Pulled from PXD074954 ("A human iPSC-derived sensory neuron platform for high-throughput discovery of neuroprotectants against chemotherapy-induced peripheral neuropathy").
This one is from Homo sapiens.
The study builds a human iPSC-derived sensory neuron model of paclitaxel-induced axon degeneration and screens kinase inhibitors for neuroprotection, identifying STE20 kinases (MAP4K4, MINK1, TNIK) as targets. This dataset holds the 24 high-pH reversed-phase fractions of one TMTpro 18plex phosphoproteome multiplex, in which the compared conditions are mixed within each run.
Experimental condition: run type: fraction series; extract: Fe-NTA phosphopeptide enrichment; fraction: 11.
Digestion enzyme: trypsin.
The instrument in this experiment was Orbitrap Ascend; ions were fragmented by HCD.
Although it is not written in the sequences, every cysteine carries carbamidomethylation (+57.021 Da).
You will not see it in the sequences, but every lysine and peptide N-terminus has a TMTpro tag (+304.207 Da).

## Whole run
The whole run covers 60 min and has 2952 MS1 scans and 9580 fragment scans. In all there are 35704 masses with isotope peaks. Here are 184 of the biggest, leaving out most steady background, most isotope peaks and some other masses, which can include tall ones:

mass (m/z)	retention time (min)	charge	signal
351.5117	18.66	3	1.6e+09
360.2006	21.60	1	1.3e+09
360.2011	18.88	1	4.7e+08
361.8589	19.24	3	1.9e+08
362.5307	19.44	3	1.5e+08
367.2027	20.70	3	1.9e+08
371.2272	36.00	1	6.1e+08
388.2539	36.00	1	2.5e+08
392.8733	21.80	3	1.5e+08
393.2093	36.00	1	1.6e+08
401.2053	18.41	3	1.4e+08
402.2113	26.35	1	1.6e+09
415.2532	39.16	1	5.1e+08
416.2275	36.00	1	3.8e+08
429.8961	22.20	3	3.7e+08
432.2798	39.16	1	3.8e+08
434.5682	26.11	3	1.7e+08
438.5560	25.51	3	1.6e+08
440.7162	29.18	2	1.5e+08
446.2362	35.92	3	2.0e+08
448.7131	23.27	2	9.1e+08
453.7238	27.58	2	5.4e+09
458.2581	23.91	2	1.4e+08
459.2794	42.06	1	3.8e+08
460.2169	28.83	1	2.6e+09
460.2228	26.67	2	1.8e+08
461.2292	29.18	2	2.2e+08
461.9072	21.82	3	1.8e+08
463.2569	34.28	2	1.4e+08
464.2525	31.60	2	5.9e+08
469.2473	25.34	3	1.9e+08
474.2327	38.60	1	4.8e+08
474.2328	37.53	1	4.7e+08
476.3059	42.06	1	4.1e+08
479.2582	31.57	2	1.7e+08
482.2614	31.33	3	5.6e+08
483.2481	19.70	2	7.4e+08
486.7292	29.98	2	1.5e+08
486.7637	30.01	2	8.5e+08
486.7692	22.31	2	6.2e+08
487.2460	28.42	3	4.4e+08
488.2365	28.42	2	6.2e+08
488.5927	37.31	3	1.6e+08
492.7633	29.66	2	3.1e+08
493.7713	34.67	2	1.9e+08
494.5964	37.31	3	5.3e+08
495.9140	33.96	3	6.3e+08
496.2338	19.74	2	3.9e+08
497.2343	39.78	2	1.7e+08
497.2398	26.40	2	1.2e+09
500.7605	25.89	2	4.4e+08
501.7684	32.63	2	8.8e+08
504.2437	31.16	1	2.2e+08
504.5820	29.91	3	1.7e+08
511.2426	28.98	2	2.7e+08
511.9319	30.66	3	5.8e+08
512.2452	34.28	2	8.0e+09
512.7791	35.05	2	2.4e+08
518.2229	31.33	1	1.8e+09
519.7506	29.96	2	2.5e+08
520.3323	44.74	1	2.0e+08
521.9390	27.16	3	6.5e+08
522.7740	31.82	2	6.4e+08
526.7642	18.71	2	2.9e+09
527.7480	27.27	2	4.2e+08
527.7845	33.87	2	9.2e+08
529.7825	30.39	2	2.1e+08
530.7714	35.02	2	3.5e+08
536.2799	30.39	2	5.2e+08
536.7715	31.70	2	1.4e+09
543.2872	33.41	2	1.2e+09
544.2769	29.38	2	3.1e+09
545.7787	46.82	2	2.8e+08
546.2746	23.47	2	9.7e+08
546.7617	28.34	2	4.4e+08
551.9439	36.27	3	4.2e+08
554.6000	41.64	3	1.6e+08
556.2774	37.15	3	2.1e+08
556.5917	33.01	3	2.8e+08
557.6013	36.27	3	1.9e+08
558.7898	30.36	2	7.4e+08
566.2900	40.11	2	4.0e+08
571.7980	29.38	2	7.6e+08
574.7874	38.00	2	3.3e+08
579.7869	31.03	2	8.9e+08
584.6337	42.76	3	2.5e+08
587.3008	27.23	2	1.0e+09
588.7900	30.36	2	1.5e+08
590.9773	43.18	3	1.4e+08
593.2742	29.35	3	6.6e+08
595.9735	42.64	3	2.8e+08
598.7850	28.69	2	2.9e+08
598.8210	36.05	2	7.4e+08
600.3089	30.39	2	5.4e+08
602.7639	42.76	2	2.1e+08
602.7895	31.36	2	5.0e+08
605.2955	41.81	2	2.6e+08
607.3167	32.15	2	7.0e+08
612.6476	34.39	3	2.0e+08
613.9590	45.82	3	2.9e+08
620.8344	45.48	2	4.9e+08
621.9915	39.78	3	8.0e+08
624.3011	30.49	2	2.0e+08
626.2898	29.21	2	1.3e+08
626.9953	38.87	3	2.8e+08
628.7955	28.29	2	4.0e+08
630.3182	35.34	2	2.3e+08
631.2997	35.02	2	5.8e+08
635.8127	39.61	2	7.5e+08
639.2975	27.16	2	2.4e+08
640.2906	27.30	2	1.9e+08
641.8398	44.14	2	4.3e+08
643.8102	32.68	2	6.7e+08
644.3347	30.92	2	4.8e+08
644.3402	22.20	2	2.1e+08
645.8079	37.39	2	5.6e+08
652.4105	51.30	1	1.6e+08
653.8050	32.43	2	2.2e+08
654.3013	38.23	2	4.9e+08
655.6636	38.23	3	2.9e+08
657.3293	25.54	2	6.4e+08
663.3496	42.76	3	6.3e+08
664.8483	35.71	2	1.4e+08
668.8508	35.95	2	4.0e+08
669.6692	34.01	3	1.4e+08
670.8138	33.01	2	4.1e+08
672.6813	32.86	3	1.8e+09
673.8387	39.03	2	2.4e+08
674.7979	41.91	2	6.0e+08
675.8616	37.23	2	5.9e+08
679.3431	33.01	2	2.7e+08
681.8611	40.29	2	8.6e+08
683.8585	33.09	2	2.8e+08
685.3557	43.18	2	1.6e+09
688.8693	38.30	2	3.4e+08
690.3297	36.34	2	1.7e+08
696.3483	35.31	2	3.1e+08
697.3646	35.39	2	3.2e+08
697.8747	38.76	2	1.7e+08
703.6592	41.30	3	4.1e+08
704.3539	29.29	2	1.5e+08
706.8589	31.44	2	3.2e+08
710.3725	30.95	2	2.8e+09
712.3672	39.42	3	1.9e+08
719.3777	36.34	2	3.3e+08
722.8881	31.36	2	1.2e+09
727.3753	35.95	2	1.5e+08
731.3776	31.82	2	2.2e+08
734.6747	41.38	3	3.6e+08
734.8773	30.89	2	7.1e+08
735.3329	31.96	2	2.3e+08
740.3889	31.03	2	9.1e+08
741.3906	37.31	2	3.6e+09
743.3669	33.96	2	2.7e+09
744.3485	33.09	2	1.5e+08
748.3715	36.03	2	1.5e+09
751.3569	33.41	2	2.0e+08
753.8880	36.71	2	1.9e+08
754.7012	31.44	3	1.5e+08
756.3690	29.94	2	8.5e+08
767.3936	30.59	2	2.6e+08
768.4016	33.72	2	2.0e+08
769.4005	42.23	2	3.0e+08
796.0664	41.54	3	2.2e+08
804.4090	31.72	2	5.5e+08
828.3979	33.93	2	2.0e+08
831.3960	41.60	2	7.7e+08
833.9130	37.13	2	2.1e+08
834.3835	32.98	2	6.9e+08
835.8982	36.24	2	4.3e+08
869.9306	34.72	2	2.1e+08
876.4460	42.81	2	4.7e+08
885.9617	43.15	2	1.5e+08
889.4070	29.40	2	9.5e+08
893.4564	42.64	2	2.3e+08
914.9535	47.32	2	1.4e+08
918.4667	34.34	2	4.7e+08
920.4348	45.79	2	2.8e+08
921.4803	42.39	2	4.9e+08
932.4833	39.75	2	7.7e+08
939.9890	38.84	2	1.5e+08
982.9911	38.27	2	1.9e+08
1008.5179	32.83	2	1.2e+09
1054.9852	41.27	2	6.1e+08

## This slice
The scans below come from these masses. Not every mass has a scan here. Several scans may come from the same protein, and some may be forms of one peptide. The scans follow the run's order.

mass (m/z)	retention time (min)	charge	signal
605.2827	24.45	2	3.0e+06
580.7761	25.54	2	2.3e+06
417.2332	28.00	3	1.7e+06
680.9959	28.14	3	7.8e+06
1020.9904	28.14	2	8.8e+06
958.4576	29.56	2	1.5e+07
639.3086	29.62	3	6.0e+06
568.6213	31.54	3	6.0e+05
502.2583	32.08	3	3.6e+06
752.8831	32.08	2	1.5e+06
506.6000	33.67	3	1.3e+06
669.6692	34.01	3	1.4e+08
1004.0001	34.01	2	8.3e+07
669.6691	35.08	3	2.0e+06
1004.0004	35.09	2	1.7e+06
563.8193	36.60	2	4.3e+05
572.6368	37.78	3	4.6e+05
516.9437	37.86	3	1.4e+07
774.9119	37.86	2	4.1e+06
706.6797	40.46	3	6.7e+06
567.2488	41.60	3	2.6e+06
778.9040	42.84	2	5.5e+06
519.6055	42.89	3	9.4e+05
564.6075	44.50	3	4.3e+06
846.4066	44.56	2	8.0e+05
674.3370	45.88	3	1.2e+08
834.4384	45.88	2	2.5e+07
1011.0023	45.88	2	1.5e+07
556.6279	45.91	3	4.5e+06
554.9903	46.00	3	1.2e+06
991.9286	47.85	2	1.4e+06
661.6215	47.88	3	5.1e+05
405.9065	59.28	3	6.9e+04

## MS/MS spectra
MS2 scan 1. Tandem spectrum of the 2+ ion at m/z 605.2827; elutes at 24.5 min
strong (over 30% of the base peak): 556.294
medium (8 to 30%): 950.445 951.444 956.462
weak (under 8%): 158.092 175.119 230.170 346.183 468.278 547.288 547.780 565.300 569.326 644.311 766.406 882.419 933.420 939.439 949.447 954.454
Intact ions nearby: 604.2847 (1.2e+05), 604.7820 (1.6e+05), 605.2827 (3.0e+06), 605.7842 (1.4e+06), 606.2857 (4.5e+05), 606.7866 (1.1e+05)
Matched peaks: 175.119 = y1 | 346.183 = y3 | 468.278 = b1 | 569.326 = b2 | 158.092 = y1-NH3 | 644.311 = y6-H3PO4 | 766.406 = b4-H3PO4 | 556.294 = p-H3PO4²⁺
Potential peptides: {"YTQS(ph)NGR": "confident"}

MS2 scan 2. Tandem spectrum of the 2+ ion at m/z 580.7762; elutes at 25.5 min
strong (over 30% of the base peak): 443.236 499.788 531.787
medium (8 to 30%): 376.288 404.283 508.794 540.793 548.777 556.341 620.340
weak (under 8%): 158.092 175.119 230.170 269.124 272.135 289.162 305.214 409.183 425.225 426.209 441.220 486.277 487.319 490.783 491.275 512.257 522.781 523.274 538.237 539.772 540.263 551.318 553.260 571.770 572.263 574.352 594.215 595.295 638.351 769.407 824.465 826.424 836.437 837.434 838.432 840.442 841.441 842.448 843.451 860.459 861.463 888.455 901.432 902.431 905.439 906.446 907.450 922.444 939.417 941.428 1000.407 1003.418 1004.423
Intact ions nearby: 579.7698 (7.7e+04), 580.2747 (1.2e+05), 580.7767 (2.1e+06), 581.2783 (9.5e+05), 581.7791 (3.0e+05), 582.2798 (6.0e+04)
Matched peaks: 175.119 = y1 | 289.162 = y2 | 443.236 = y4 | 404.283 = b1 | 551.318 = b2 | 158.092 = y1-NH3 | 272.135 = y2-NH3 | 425.225 = y4-H2O | 426.209 = y4-NH3 | 512.257 = y5-H3PO4 | 487.319 = b2-CH4SO | 620.340 = b3-H3PO4 | 888.455 = b6-H3PO4 | 376.288 = a1 | 531.787 = p-H3PO4²⁺ | 548.777 = p-CH4SO²⁺ | 571.770 = p-H2O²⁺ | 572.263 = p-NH3²⁺ | 269.124 = int. PGN | 305.214 = cleaved tag
Potential peptides: {"VM(ox)S(ph)PGNR": "confident"}

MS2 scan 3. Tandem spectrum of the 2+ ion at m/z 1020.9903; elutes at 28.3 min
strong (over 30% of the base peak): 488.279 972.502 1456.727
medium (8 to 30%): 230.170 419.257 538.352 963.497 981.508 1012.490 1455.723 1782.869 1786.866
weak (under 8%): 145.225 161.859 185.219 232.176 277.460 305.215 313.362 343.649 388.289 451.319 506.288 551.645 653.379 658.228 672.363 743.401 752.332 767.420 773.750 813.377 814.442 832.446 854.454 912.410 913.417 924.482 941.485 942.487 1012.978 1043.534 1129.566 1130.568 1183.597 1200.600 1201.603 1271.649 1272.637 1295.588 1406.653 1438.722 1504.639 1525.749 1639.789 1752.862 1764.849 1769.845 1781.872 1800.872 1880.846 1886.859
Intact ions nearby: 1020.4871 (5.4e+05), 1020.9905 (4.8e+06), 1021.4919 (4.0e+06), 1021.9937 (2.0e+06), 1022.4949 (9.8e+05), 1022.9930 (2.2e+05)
Matched peaks: 451.319 = y1 | 538.352 = y2 | 653.379 = y3 | 767.420 = y4 | 854.454 = y5 | 941.485 = y6 | 1129.566 = y8 | 1200.600 = y9 | 1271.649 = y10 | 1455.723 = y12 | 419.257 = b1 | 912.410 = b6 | 488.279 = b2-H3PO4 | 672.363 = b4-H3PO4 | 752.332 = b4-H2O | 743.401 = b5-H3PO4 | 814.442 = b6-H3PO4 | 305.215 = cleaved tag | 942.487 = y6+i | 1130.568 = y8+i | 1201.603 = y9+i
Potential peptides: {"NS(ph)PSAASTSSNDSK": "fairly confident"}

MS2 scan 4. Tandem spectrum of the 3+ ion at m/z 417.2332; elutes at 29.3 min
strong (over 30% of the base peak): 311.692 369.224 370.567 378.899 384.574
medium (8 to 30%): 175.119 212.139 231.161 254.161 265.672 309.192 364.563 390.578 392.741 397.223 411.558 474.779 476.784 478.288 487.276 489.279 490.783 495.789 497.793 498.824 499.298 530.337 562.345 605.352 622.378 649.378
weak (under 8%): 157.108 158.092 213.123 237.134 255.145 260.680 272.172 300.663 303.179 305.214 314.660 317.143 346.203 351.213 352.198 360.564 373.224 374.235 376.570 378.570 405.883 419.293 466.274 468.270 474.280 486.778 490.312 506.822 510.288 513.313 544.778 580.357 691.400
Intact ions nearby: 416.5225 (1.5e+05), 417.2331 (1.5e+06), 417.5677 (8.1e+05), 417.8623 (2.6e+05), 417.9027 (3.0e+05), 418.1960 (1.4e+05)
Matched peaks: 175.119 = y1 | 272.172 = y2 | 369.224 = y3 | 622.378 = y5 | 311.692 = y5²⁺ | 231.161 = b1²⁺ | 314.660 = b2²⁺ | 157.108 = y1-H2O | 158.092 = y1-NH3 | 254.161 = y2-H2O | 255.145 = y2-NH3 | 351.213 = y3-H2O | 352.198 = y3-NH3 | 605.352 = y5-NH3 | 303.179 = y5-NH3²⁺ | 691.400 = y6-H3PO4 | 346.203 = y6-H3PO4²⁺ | 530.337 = b2-H3PO4 | 265.672 = b2-H3PO4²⁺ | 384.574 = p-H3PO4³⁺ | 411.558 = p-NH3³⁺ | 305.214 = cleaved tag
Potential peptides: {"RS(ph)PRPPR": "confident"}

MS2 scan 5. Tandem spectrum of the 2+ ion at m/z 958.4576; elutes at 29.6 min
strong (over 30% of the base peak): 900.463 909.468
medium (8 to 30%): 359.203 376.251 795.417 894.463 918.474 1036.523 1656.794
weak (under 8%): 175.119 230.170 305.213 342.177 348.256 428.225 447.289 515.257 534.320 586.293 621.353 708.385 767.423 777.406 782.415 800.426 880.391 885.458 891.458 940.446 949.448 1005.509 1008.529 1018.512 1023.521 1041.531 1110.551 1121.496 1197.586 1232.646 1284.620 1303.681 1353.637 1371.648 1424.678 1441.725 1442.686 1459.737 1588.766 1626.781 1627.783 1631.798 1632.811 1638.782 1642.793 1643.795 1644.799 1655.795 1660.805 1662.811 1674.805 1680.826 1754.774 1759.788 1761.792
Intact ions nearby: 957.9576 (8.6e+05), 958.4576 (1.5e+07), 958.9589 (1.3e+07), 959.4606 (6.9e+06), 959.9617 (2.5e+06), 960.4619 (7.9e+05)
Matched peaks: 175.119 = y1 | 359.203 = y3 | 880.391 = y8 | 1121.496 = y11 | 376.251 = b1 | 447.289 = b2 | 534.320 = b3 | 621.353 = b4 | 708.385 = b5 | 795.417 = b6 | 1036.523 = b9 | 1232.646 = b11 | 1303.681 = b12 | 342.177 = y3-NH3 | 428.225 = y4-H3PO4 | 515.257 = y5-H3PO4 | 586.293 = y6-H3PO4 | 782.415 = y8-H3PO4 | 1023.521 = y11-H3PO4 | 1110.551 = y12-H3PO4 | 1197.586 = y13-H3PO4 | 1284.620 = y14-H3PO4 | 1371.648 = y15-H3PO4 | 1442.686 = y16-H3PO4 | 777.406 = b6-H2O | 1018.512 = b9-H2O | 1459.737 = b14-H3PO4 | 348.256 = a1 | 767.423 = a6 | 1008.529 = a9 | 909.468 = p-H3PO4²⁺ | 949.448 = p-H2O²⁺ | 305.213 = cleaved tag
Potential peptides: {"AASSSSPGSPVASS(ph)PSR": "fairly confident"}

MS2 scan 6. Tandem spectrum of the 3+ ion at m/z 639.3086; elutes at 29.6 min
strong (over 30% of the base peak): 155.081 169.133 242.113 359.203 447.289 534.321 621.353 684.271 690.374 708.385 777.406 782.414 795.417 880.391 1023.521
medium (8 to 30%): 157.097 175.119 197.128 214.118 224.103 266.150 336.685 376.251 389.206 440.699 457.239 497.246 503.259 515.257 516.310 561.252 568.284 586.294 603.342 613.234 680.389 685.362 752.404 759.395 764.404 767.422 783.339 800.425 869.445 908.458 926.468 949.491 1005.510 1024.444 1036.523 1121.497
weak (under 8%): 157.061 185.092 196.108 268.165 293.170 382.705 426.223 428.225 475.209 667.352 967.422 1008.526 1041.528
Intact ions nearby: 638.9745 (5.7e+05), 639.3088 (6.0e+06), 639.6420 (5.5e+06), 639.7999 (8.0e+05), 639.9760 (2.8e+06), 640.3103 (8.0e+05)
Same neutral mass as scan 5, in a different charge state and at about the same time. Shared peaks include that scan's b4, b5, b6, b9, y1, y3, y8 and y11.
Matched peaks: 175.119 = y1 | 359.203 = y3 | 613.234 = y5 | 684.271 = y6 | 783.339 = y7 | 880.391 = y8 | 440.699 = y8²⁺ | 967.422 = y9 | 1024.444 = y10 | 1121.497 = y11 | 561.252 = y11²⁺ | 376.251 = b1 | 447.289 = b2 | 534.321 = b3 | 621.353 = b4 | 708.385 = b5 | 795.417 = b6 | 949.491 = b8 | 1036.523 = b9 | 428.225 = y4-H3PO4 | 515.257 = y5-H3PO4 | 586.294 = y6-H3PO4 | 685.362 = y7-H3PO4 | 782.414 = y8-H3PO4 | 869.445 = y9-H3PO4 | 475.209 = y9-H2O²⁺ | 926.468 = y10-H3PO4 | 1023.521 = y11-H3PO4 | 516.310 = b3-H2O | 603.342 = b4-H2O | 690.374 = b5-H2O | 777.406 = b6-H2O | 680.389 = a5 | 767.422 = a6 | 1008.526 = a9 | 155.081 = int. PG | 157.097 = int. SP-CO | 169.133 = int. PV-CO | 185.092 = int. SP | 197.128 = int. PV | 224.103 = int. SPG-H2O | 242.113 = int. SPG | 268.165 = int. PVA
Potential peptides: {"AASSSSPGSPVASS(ph)PSR": "fairly confident"}

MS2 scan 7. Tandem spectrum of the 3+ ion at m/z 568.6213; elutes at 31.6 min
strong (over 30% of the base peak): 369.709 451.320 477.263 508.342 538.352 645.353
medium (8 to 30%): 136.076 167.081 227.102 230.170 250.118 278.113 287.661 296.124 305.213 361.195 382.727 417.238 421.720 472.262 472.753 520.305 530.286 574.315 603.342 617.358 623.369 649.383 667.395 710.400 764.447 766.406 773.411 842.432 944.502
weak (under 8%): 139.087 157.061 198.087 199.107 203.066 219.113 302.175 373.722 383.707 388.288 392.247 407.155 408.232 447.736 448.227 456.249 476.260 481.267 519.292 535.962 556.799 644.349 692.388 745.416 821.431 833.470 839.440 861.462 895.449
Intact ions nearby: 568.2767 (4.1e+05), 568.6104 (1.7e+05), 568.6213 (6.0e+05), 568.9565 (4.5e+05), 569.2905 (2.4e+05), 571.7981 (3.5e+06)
Matched peaks: 451.320 = y1 | 538.352 = y2 | 667.395 = y3 | 764.447 = y4 | 382.727 = y4²⁺ | 477.263 = b2 | 574.315 = b3 | 645.353 = b4 | 773.411 = b5 | 649.383 = y3-H2O | 373.722 = y4-H2O²⁺ | 833.470 = y5-H3PO4 | 417.238 = y5-H3PO4²⁺ | 481.267 = y6-H3PO4²⁺ | 842.432 = b6-H3PO4 | 617.358 = a4 | 745.416 = a5 | 535.962 = p-H3PO4³⁺ | 199.107 = int. PE-CO | 227.102 = int. PE | 305.213 = cleaved tag
Potential peptides: {"GDPAQS(ph)PESK": "confident"}

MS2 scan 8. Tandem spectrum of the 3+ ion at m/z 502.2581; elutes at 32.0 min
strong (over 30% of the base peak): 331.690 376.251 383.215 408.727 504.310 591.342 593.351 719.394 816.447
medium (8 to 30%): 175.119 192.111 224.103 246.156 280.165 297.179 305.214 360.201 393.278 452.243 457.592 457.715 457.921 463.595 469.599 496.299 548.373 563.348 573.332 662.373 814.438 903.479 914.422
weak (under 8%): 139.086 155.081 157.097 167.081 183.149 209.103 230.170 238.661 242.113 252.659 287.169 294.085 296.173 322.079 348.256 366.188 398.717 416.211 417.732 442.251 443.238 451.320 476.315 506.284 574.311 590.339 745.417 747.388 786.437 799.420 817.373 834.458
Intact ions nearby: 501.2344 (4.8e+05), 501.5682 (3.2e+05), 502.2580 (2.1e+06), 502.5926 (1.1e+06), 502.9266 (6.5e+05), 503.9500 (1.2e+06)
Matched peaks: 175.119 = y1 | 246.156 = y2 | 383.215 = y3 | 192.111 = y3²⁺ | 496.299 = y4 | 593.351 = y5 | 297.179 = y5²⁺ | 817.373 = y7 | 914.422 = y8 | 457.715 = y8²⁺ | 376.251 = b1 | 504.310 = b2 | 591.342 = b3 | 745.417 = b5 | 366.188 = y3-NH3 | 662.373 = y6-H3PO4 | 331.690 = y6-H3PO4²⁺ | 719.394 = y7-H3PO4 | 360.201 = y7-H3PO4²⁺ | 816.447 = y8-H3PO4 | 408.727 = y8-H3PO4²⁺ | 903.479 = y9-H3PO4 | 452.243 = y9-H3PO4²⁺ | 573.332 = b3-H2O | 574.311 = b3-NH3 | 814.438 = b6-H3PO4 | 348.256 = a1 | 476.315 = a2 | 563.348 = a3 | 469.599 = p-H3PO4³⁺ | 155.081 = int. PG | 209.103 = int. HA | 224.103 = int. SPG-H2O | 242.113 = int. SPG | 322.079 = int. PGS(ph) | 305.214 = cleaved tag
Potential peptides: {"AQSPGS(ph)PLHAR": "confident"}

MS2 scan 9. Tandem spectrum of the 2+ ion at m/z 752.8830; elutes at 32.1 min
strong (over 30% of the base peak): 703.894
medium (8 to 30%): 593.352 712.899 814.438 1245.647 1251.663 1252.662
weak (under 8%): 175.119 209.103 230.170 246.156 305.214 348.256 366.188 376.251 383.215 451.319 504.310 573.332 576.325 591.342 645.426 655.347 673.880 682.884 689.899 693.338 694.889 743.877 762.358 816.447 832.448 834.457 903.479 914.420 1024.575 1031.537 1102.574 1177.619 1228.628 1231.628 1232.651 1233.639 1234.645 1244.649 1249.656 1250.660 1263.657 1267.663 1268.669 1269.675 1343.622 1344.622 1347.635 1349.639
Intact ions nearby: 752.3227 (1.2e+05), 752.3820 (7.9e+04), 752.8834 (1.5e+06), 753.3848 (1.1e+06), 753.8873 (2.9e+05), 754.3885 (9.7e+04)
The same neutral mass as scan 8, in a different charge state and at about the same time. The peaks in common include scan 8's b1, b2, b3, y1, y2, y3, y5 and y8.
Matched peaks: 175.119 = y1 | 246.156 = y2 | 383.215 = y3 | 593.352 = y5 | 914.420 = y8 | 376.251 = b1 | 504.310 = b2 | 591.342 = b3 | 366.188 = y3-NH3 | 576.325 = y5-NH3 | 816.447 = y8-H3PO4 | 903.479 = y9-H3PO4 | 1031.537 = y10-H3PO4 | 573.332 = b3-H2O | 814.438 = b6-H3PO4 | 1024.575 = b8-H3PO4 | 348.256 = a1 | 703.894 = p-H3PO4²⁺ | 743.877 = p-H2O²⁺ | 209.103 = int. HA | 305.214 = cleaved tag
Potential peptides: {"AQSPGS(ph)PLHAR": "confident"}

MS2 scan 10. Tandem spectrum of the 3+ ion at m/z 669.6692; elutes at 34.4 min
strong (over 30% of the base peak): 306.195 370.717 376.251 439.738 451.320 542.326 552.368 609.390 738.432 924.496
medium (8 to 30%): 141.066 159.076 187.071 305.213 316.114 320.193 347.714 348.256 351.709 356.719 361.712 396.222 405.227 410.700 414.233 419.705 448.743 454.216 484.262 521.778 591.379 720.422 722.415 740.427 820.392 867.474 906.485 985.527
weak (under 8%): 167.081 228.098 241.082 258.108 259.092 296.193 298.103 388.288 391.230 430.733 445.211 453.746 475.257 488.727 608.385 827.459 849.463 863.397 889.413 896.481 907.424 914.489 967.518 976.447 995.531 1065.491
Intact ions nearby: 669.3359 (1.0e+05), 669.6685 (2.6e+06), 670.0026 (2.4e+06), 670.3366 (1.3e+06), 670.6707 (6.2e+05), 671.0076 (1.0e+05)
Matched peaks: 451.320 = y1 | 552.368 = y2 | 609.390 = y3 | 738.432 = y4 | 867.474 = y5 | 924.496 = y6 | 995.531 = y7 | 376.251 = b1 | 591.379 = y3-H2O | 296.193 = y3-H2O²⁺ | 720.422 = y4-H2O | 849.463 = y5-H2O | 906.485 = y6-H2O | 453.746 = y6-H2O²⁺ | 542.326 = b3-H3PO4 | 740.427 = b5-H3PO4 | 820.392 = b5-H2O | 827.459 = b6-H3PO4 | 907.424 = b6-H2O | 914.489 = b7-H3PO4 | 985.527 = b8-H3PO4 | 1065.491 = b8-H2O | 348.256 = a1 | 141.066 = int. SA-H2O | 159.076 = int. SA | 187.071 = int. GE | 241.082 = int. EE-H2O | 258.108 = int. AGE | 259.092 = int. EE | 298.103 = int. GEE-H2O | 316.114 = int. GEE | 305.213 = cleaved tag
Potential peptides: {"APS(ph)PTSSAGEEGTK": "confident"}

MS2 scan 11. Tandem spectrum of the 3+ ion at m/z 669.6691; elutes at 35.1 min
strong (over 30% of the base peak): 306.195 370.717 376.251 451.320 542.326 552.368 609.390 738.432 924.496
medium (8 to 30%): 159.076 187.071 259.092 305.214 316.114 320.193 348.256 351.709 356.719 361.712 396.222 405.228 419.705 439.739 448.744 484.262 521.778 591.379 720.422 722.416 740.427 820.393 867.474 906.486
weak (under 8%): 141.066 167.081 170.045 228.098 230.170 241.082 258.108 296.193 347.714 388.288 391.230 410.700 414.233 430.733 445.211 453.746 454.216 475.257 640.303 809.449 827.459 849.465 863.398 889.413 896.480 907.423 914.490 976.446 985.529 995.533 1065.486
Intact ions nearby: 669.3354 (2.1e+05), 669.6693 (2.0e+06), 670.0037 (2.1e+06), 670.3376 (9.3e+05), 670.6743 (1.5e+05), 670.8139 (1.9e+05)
The same precursor as scan 10. The peaks in common include that scan's b1, y1, y2, y3, y4, y5, y6 and y7.
Matched peaks: 451.320 = y1 | 552.368 = y2 | 609.390 = y3 | 738.432 = y4 | 867.474 = y5 | 924.496 = y6 | 995.533 = y7 | 376.251 = b1 | 640.303 = b3 | 591.379 = y3-H2O | 296.193 = y3-H2O²⁺ | 720.422 = y4-H2O | 849.465 = y5-H2O | 906.486 = y6-H2O | 453.746 = y6-H2O²⁺ | 542.326 = b3-H3PO4 | 740.427 = b5-H3PO4 | 820.393 = b5-H2O | 827.459 = b6-H3PO4 | 907.423 = b6-H2O | 914.490 = b7-H3PO4 | 985.529 = b8-H3PO4 | 1065.486 = b8-H2O | 348.256 = a1 | 141.066 = int. SA-H2O | 159.076 = int. SA | 187.071 = int. GE | 241.082 = int. EE-H2O | 258.108 = int. AGE | 259.092 = int. EE | 316.114 = int. GEE | 305.214 = cleaved tag
Potential peptides: {"APS(ph)PTSSAGEEGTK": "confident"}

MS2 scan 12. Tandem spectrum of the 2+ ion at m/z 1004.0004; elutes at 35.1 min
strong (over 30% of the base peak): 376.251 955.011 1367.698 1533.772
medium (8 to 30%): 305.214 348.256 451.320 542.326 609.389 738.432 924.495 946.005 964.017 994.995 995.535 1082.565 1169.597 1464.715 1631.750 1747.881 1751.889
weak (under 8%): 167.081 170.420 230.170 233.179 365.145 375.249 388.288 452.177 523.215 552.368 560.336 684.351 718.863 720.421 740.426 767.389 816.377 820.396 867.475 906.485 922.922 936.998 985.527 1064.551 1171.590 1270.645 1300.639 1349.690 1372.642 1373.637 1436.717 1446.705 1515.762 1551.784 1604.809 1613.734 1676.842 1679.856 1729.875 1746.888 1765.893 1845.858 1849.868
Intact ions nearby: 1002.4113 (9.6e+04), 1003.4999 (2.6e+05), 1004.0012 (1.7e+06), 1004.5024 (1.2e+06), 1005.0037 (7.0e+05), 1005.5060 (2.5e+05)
Same neutral mass as scan 10, in a different charge state. Shared peaks include that scan's b1, y1, y2, y3, y4, y5, y6 and y7.
Matched peaks: 451.320 = y1 | 552.368 = y2 | 609.389 = y3 | 738.432 = y4 | 867.475 = y5 | 924.495 = y6 | 995.535 = y7 | 1082.565 = y8 | 1169.597 = y9 | 1270.645 = y10 | 1367.698 = y11 | 684.351 = y11²⁺ | 1631.750 = y13 | 816.377 = y13²⁺ | 376.251 = b1 | 720.421 = y4-H2O | 906.485 = y6-H2O | 1064.551 = y8-H2O | 1349.690 = y11-H2O | 1436.717 = y12-H3PO4 | 718.863 = y12-H3PO4²⁺ | 1533.772 = y13-H3PO4 | 1613.734 = y13-H2O | 767.389 = y13-H3PO4²⁺ | 542.326 = b3-H3PO4 | 740.426 = b5-H3PO4 | 820.396 = b5-H2O | 985.527 = b8-H3PO4 | 1171.590 = b10-H3PO4 | 1300.639 = b11-H3PO4 | 348.256 = a1 | 955.011 = p-H3PO4²⁺ | 994.995 = p-H2O²⁺ | 305.214 = cleaved tag
Potential peptides: {"APS(ph)PTSSAGEEGTK": "confident"}

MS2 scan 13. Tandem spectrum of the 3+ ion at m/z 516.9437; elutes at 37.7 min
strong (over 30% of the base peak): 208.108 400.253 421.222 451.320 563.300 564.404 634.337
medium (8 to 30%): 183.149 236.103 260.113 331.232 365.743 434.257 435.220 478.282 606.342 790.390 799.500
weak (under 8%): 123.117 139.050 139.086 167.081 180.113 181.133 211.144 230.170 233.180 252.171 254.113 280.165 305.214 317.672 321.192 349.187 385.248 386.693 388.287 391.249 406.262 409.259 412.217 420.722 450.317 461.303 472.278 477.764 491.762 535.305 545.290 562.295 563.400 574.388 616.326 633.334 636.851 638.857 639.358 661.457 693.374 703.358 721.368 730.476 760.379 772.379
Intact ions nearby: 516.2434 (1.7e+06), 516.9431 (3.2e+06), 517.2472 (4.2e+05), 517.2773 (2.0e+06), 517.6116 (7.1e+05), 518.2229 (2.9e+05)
Matched peaks: 451.320 = y1 | 564.404 = y2 | 661.457 = y3 | 331.232 = y3²⁺ | 434.257 = b1 | 563.300 = b2 | 634.337 = b3 | 721.368 = b4 | 730.476 = y4-H3PO4 | 365.743 = y4-H3PO4²⁺ | 409.259 = y5-H3PO4²⁺ | 545.290 = b2-H2O | 616.326 = b3-H2O | 703.358 = b4-H2O | 790.390 = b5-H3PO4 | 406.262 = a1 | 535.305 = a2 | 606.342 = a3 | 693.374 = a4 | 183.149 = int. PL-CO | 211.144 = int. PL | 305.214 = cleaved tag
Potential peptides: {"EEASS(ph)PLK": "confident"}

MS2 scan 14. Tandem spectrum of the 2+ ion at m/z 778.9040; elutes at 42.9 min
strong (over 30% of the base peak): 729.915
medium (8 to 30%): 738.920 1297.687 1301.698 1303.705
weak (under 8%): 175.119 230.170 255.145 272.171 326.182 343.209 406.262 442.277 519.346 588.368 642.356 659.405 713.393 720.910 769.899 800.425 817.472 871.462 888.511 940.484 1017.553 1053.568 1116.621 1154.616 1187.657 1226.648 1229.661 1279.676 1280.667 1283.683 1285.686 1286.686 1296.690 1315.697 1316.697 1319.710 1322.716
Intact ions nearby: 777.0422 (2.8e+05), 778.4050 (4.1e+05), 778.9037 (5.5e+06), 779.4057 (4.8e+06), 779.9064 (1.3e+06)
Matched peaks: 175.119 = y1 | 272.171 = y2 | 343.209 = y3 | 442.277 = y4 | 642.356 = y6 | 713.393 = y7 | 800.425 = y8 | 871.462 = y9 | 406.262 = b1 | 519.346 = b2 | 255.145 = y2-NH3 | 326.182 = y3-NH3 | 940.484 = y10-H3PO4 | 1053.568 = y11-H3PO4 | 588.368 = b3-H3PO4 | 659.405 = b4-H3PO4 | 817.472 = b6-H3PO4 | 888.511 = b7-H3PO4 | 1017.553 = b8-H3PO4 | 1116.621 = b9-H3PO4 | 1187.657 = b10-H3PO4 | 729.915 = p-H3PO4²⁺ | 769.899 = p-H2O²⁺
Potential peptides: {"TLS(ph)ASAAEVAPR": "confident"}

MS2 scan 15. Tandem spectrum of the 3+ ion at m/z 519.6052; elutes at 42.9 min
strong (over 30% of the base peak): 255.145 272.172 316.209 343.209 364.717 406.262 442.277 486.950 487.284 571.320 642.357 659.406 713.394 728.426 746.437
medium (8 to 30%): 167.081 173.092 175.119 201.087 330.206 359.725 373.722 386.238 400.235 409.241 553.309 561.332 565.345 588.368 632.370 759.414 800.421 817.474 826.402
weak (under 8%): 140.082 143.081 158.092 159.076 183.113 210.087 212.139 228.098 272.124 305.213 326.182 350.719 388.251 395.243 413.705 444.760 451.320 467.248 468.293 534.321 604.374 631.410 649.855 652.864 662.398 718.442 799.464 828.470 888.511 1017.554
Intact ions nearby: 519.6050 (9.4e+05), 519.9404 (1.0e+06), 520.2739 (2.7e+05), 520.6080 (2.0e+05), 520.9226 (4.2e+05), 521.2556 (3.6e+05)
Same neutral mass as scan 14, at another charge and at about the same time. The peaks in common include that scan's b1, y1, y2, y3, y4, y6, y7 and y8.
Matched peaks: 175.119 = y1 | 272.172 = y2 | 343.209 = y3 | 442.277 = y4 | 571.320 = y5 | 642.357 = y6 | 713.394 = y7 | 800.421 = y8 | 406.262 = b1 | 158.092 = y1-NH3 | 255.145 = y2-NH3 | 326.182 = y3-NH3 | 553.309 = y5-H2O | 588.368 = b3-H3PO4 | 659.406 = b4-H3PO4 | 746.437 = b5-H3PO4 | 826.402 = b5-H2O | 817.474 = b6-H3PO4 | 888.511 = b7-H3PO4 | 1017.554 = b8-H3PO4 | 486.950 = p-H3PO4³⁺ | 143.081 = int. AA | 159.076 = int. AS | 173.092 = int. AE-CO | 201.087 = int. AE | 272.124 = int. AAE | 305.213 = cleaved tag | 487.284 = p-H3PO4³⁺+i
Potential peptides: {"TLS(ph)ASAAEVAPR": "fairly confident"}

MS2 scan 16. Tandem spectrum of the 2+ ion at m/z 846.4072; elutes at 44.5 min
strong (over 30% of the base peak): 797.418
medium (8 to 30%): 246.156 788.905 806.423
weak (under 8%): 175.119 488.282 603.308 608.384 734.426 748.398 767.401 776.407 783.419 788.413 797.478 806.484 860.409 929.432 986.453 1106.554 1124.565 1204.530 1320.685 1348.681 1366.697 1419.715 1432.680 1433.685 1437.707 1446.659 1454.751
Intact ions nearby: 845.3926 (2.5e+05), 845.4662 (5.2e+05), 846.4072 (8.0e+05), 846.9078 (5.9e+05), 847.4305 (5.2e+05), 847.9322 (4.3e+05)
Matched peaks: 175.119 = y1 | 246.156 = y2 | 488.282 = y4 | 603.308 = y5 | 860.409 = y7 | 608.384 = b2 | 1204.530 = b7 | 1446.659 = b9 | 929.432 = y8-H3PO4 | 986.453 = y9-H3PO4 | 734.426 = b4-H3PO4 | 1106.554 = b7-H3PO4 | 1348.681 = b9-H3PO4 | 1419.715 = b10-H3PO4 | 797.418 = p-H3PO4²⁺
Potential peptides: {"FRGS(ph)QEDLEAR": "confident"}

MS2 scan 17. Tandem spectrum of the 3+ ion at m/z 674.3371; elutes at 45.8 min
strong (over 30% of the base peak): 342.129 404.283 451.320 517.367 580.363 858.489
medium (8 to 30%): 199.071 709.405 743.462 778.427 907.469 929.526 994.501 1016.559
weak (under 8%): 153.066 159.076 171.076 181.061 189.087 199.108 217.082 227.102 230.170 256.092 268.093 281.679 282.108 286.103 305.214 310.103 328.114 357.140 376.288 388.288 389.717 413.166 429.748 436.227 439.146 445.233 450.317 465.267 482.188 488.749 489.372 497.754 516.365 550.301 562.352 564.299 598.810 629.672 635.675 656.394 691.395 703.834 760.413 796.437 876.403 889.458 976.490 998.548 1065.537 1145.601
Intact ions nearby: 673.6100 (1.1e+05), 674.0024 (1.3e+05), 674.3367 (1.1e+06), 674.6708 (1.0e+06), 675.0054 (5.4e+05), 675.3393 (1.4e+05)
Matched peaks: 451.320 = y1 | 580.363 = y2 | 709.405 = y3 | 876.403 = y4 | 404.283 = b1 | 517.367 = b2 | 743.462 = b4 | 858.489 = b5 | 929.526 = b6 | 1016.559 = b7 | 1145.601 = b8 | 562.352 = y2-H2O | 281.679 = y2-H2O²⁺ | 691.395 = y3-H2O | 778.427 = y4-H3PO4 | 389.717 = y4-H3PO4²⁺ | 907.469 = y5-H3PO4 | 994.501 = y6-H3PO4 | 497.754 = y6-H3PO4²⁺ | 1065.537 = y7-H3PO4 | 703.834 = y10-H3PO4²⁺ | 998.548 = b7-H2O | 376.288 = a1 | 489.372 = a2 | 159.076 = int. AS | 189.087 = int. SE-CO | 199.071 = int. SE-H2O | 199.108 = int. PE-CO | 217.082 = int. SE | 227.102 = int. PE | 342.129 = int. PED | 413.166 = int. PEDA | 305.214 = cleaved tag
Potential peptides: {"VIPEDASES(ph)EEK": "confident"}

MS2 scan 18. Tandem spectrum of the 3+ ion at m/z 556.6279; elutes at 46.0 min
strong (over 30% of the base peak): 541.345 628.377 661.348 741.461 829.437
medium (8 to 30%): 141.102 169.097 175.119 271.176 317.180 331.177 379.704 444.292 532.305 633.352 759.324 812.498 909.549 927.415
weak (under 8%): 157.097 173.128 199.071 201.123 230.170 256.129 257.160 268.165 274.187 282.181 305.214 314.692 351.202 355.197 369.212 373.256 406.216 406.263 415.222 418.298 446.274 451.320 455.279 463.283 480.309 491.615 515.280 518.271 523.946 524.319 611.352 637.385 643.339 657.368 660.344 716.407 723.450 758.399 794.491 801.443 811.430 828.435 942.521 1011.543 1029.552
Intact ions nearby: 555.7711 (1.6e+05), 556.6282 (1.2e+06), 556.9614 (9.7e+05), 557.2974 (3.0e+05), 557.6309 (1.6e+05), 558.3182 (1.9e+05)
Matched peaks: 175.119 = y1 | 274.187 = y2 | 373.256 = y3 | 444.292 = y4 | 541.345 = y5 | 271.176 = y5²⁺ | 628.377 = y6 | 314.692 = y6²⁺ | 741.461 = y7 | 812.498 = y8 | 909.549 = y9 | 455.279 = y9²⁺ | 406.263 = b1 | 463.283 = b2 | 759.324 = b4 | 927.415 = b6 | 257.160 = y2-NH3 | 524.319 = y5-NH3 | 611.352 = y6-NH3 | 723.450 = y7-H2O | 794.491 = y8-H2O | 446.274 = y9-H2O²⁺ | 532.305 = b3-H3PO4 | 661.348 = b4-H3PO4 | 758.399 = b5-H3PO4 | 829.437 = b6-H3PO4 | 942.521 = b7-H3PO4 | 1029.552 = b8-H3PO4 | 141.102 = int. PA-CO | 169.097 = int. PA | 173.128 = int. LS-CO | 201.123 = int. LS | 256.129 = int. SPA | 268.165 = int. PAV | 282.181 = int. PAL | 355.197 = int. SPAV | 369.212 = int. PALS | 305.214 = cleaved tag
Potential peptides: {"TGS(ph)EPALSPAVVR": "confident"}

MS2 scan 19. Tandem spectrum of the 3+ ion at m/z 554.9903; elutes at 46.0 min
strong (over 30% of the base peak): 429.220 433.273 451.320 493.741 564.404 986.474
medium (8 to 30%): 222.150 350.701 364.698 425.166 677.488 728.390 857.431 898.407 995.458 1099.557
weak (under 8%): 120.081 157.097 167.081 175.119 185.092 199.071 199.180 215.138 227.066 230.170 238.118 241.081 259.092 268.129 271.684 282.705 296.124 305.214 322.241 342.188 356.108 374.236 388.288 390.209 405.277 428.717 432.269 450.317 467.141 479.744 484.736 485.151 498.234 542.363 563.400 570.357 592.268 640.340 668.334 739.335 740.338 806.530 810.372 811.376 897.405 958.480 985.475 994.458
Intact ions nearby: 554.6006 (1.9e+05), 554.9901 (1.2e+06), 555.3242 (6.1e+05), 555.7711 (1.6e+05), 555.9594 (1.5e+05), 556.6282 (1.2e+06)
Matched peaks: 451.320 = y1 | 564.404 = y2 | 282.705 = y2²⁺ | 677.488 = y3 | 806.530 = y4 | 433.273 = b1 | 728.390 = b4 | 857.431 = b5 | 986.474 = b6 | 1099.557 = b7 | 405.277 = a1 | 958.480 = a6 | 167.081 = int. PS(-h2o) | 199.071 = int. S(-h2o)E | 241.081 = int. EE-H2O | 259.092 = int. EE | 296.124 = int. PS(-h2o)E | 425.166 = int. PS(-h2o)EE | 305.214 = cleaved tag
Potential peptides: {"QPS(-h2o)EEEIIK": "fairly confident"}

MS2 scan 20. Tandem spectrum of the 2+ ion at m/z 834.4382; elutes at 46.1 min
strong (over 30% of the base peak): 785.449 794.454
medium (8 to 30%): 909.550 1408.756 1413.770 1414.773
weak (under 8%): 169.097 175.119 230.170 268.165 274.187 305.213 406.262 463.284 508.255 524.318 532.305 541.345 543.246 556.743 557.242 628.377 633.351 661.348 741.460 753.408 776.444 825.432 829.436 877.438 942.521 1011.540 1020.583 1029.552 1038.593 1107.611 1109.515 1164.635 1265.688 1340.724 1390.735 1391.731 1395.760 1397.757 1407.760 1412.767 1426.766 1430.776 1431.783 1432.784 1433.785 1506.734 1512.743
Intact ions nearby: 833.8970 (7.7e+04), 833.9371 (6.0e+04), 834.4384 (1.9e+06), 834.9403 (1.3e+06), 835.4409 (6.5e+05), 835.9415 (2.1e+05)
Same neutral mass as scan 18, at another charge and at about the same time. The peaks in common include that scan's b1, b2, y1, y2, y5, y6, y7 and y9.
Matched peaks: 175.119 = y1 | 274.187 = y2 | 541.345 = y5 | 628.377 = y6 | 741.460 = y7 | 909.550 = y9 | 1038.593 = y10 | 406.262 = b1 | 463.284 = b2 | 524.318 = y5-NH3 | 1020.583 = y10-H2O | 1107.611 = y11-H3PO4 | 1164.635 = y12-H3PO4 | 532.305 = b3-H3PO4 | 661.348 = b4-H3PO4 | 829.436 = b6-H3PO4 | 942.521 = b7-H3PO4 | 1029.552 = b8-H3PO4 | 1109.515 = b8-H2O | 785.449 = p-H3PO4²⁺ | 825.432 = p-H2O²⁺ | 169.097 = int. PA | 268.165 = int. PAV | 305.213 = cleaved tag
Potential peptides: {"TGS(ph)EPALSPAVVR": "confident"}

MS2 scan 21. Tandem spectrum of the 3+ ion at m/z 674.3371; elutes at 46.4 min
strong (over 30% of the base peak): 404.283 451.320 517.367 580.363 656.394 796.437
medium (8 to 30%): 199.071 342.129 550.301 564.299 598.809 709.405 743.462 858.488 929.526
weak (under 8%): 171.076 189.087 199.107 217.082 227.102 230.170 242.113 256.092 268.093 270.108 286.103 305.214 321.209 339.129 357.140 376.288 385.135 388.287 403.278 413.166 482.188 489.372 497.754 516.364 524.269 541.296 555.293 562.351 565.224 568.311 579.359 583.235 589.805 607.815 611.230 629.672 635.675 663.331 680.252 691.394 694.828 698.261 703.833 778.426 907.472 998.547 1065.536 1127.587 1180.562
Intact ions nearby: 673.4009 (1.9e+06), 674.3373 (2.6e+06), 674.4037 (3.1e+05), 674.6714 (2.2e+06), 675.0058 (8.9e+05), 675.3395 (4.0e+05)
The same precursor as scan 17. A modification may sit on another residue here, which would move the fragments between the two sites. Shared peaks include scan 17's b1, b2, b4, b5, b6, y1, y2 and y3.
Matched peaks: 451.320 = y1 | 580.363 = y2 | 709.405 = y3 | 796.437 = y4 | 404.283 = b1 | 517.367 = b2 | 743.462 = b4 | 858.488 = b5 | 929.526 = b6 | 562.351 = y2-H2O | 691.394 = y3-H2O | 778.426 = y4-H2O | 907.472 = y5-H2O | 497.754 = y6-H3PO4²⁺ | 1065.536 = y7-H3PO4 | 1180.562 = y8-H3PO4 | 703.833 = y10-H3PO4²⁺ | 998.547 = b7-H3PO4 | 1127.587 = b8-H3PO4 | 376.288 = a1 | 489.372 = a2 | 189.087 = int. ES-CO | 199.071 = int. ES-H2O | 199.107 = int. PE-CO | 217.082 = int. ES | 227.102 = int. PE | 342.129 = int. PED | 413.166 = int. PEDA | 305.214 = cleaved tag
Potential peptides: {"VIPEDAS(ph)ESEEK": "confident"}

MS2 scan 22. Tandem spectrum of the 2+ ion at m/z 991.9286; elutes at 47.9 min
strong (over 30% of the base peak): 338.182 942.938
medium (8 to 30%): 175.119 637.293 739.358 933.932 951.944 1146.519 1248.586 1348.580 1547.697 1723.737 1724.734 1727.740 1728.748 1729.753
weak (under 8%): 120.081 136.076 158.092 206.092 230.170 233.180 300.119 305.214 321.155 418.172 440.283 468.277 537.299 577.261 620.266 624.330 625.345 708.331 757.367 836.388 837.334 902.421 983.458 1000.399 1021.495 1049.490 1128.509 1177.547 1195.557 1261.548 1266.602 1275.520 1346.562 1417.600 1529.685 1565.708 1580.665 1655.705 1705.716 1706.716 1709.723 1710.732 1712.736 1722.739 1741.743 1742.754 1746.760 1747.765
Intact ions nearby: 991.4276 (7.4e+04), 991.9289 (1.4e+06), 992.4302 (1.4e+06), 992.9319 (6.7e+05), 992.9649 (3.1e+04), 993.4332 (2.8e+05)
Matched peaks: 175.119 = y1 | 338.182 = y2 | 637.293 = y5 | 708.331 = y6 | 836.388 = y7 | 983.458 = y8 | 1146.519 = y9 | 1261.548 = y10 | 1348.580 = y11 | 468.277 = b1 | 837.334 = b4 | 1000.399 = b5 | 1275.520 = b7 | 1346.562 = b8 | 158.092 = y1-NH3 | 321.155 = y2-NH3 | 620.266 = y5-NH3 | 1128.509 = y9-H2O | 1417.600 = y12-H3PO4 | 537.299 = b2-H3PO4 | 624.330 = b3-H3PO4 | 739.358 = b4-H3PO4 | 902.421 = b5-H3PO4 | 1049.490 = b6-H3PO4 | 1177.547 = b7-H3PO4 | 1248.586 = b8-H3PO4 | 1547.697 = b11-H3PO4 | 440.283 = a1 | 942.938 = p-H3PO4²⁺ | 300.119 = int. PSD | 120.081 = imm(F) | 136.076 = imm(Y) | 305.214 = cleaved tag
Potential peptides: {"YS(ph)SDYFQAPSDYR": "confident"}

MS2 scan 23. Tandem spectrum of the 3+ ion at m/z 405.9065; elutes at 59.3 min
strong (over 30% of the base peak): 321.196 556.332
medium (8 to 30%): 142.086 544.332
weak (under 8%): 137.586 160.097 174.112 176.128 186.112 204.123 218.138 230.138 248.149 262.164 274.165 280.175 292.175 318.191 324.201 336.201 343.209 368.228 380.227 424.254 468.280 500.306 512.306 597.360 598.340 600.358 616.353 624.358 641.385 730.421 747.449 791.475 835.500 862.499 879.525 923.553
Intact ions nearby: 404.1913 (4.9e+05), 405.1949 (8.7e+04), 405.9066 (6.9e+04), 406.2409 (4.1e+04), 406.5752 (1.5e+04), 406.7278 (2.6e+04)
Matched peaks: no assignments
Potential peptides: no reliable match

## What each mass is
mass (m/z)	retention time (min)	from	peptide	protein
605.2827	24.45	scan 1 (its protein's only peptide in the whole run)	YTQS(ph)NGR	PSMA8 (or a close relative) (rests on one peptide)
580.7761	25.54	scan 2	VM(ox)S(ph)PGNR	ATN1
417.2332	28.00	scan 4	RS(ph)PRPPR	GBF1
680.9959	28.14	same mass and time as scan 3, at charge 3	NS(ph)PSAASTSSNDSK	RERE
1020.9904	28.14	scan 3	NS(ph)PSAASTSSNDSK	RERE
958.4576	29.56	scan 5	AASSSSPGSPVASS(ph)PSR	GBF1
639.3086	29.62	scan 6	AASSSSPGSPVASS(ph)PSR	GBF1
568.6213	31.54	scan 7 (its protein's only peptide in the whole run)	GDPAQS(ph)PESK	ZNF629 (rests on one peptide)
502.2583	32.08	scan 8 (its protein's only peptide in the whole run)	AQSPGS(ph)PLHAR	SHROOM2 (rests on one peptide)
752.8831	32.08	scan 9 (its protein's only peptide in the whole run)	AQSPGS(ph)PLHAR	SHROOM2 (rests on one peptide)
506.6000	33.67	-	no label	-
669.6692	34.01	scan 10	APS(ph)PTSSAGEEGTK	MTCL2
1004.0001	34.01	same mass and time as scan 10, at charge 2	APS(ph)PTSSAGEEGTK	MTCL2
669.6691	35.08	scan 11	APS(ph)PTSSAGEEGTK	MTCL2
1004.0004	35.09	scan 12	APS(ph)PTSSAGEEGTK	MTCL2
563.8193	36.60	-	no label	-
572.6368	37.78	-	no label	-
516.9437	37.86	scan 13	EEASS(ph)PLK	RERE
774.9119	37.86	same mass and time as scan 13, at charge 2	EEASS(ph)PLK	RERE
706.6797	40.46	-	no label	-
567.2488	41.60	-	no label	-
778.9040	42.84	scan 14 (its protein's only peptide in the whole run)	TLS(ph)ASAAEVAPR	PTPN21 (rests on one peptide)
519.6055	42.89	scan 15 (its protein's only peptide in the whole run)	TLS(ph)ASAAEVAPR	PTPN21 (rests on one peptide)
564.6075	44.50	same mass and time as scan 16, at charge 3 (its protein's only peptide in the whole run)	FRGS(ph)QEDLEAR	INPP5E (rests on one peptide)
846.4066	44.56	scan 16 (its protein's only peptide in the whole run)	FRGS(ph)QEDLEAR	INPP5E (rests on one peptide)
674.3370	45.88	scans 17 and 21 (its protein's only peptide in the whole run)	VIPEDAS(ph)ESEEK	ADNP (rests on one peptide)
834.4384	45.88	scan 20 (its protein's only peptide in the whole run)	TGS(ph)EPALSPAVVR	BCAR3 (rests on one peptide)
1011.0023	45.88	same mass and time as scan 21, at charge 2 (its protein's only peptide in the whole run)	VIPEDAS(ph)ESEEK	ADNP (rests on one peptide)
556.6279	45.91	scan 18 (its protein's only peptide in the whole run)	TGS(ph)EPALSPAVVR	BCAR3 (rests on one peptide)
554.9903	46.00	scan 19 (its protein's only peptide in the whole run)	QPS(-h2o)EEEIIK	PEA15 (rests on one peptide)
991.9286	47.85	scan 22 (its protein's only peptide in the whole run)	YS(ph)SDYFQAPSDYR	LGALS3BP (rests on one peptide)
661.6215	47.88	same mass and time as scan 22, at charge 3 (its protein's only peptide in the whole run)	YS(ph)SDYFQAPSDYR	LGALS3BP (rests on one peptide)
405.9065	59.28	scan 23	no label	-

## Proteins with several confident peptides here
- Scans 3 and 13: 2 peptides of Arginine-glutamic acid dipeptide repeats protein (RERE, Q9P2R6). These scans cover residues 612-625 and 638-645 of its 1566 residues.
- Scans 4, 5 and 6: 2 peptides of Golgi-specific brefeldin A-resistance guanine nucleotide exchange factor 1 (GBF1, Q92538). These scans cover residues 232-238 and 1777-1793 of its 1860 residues.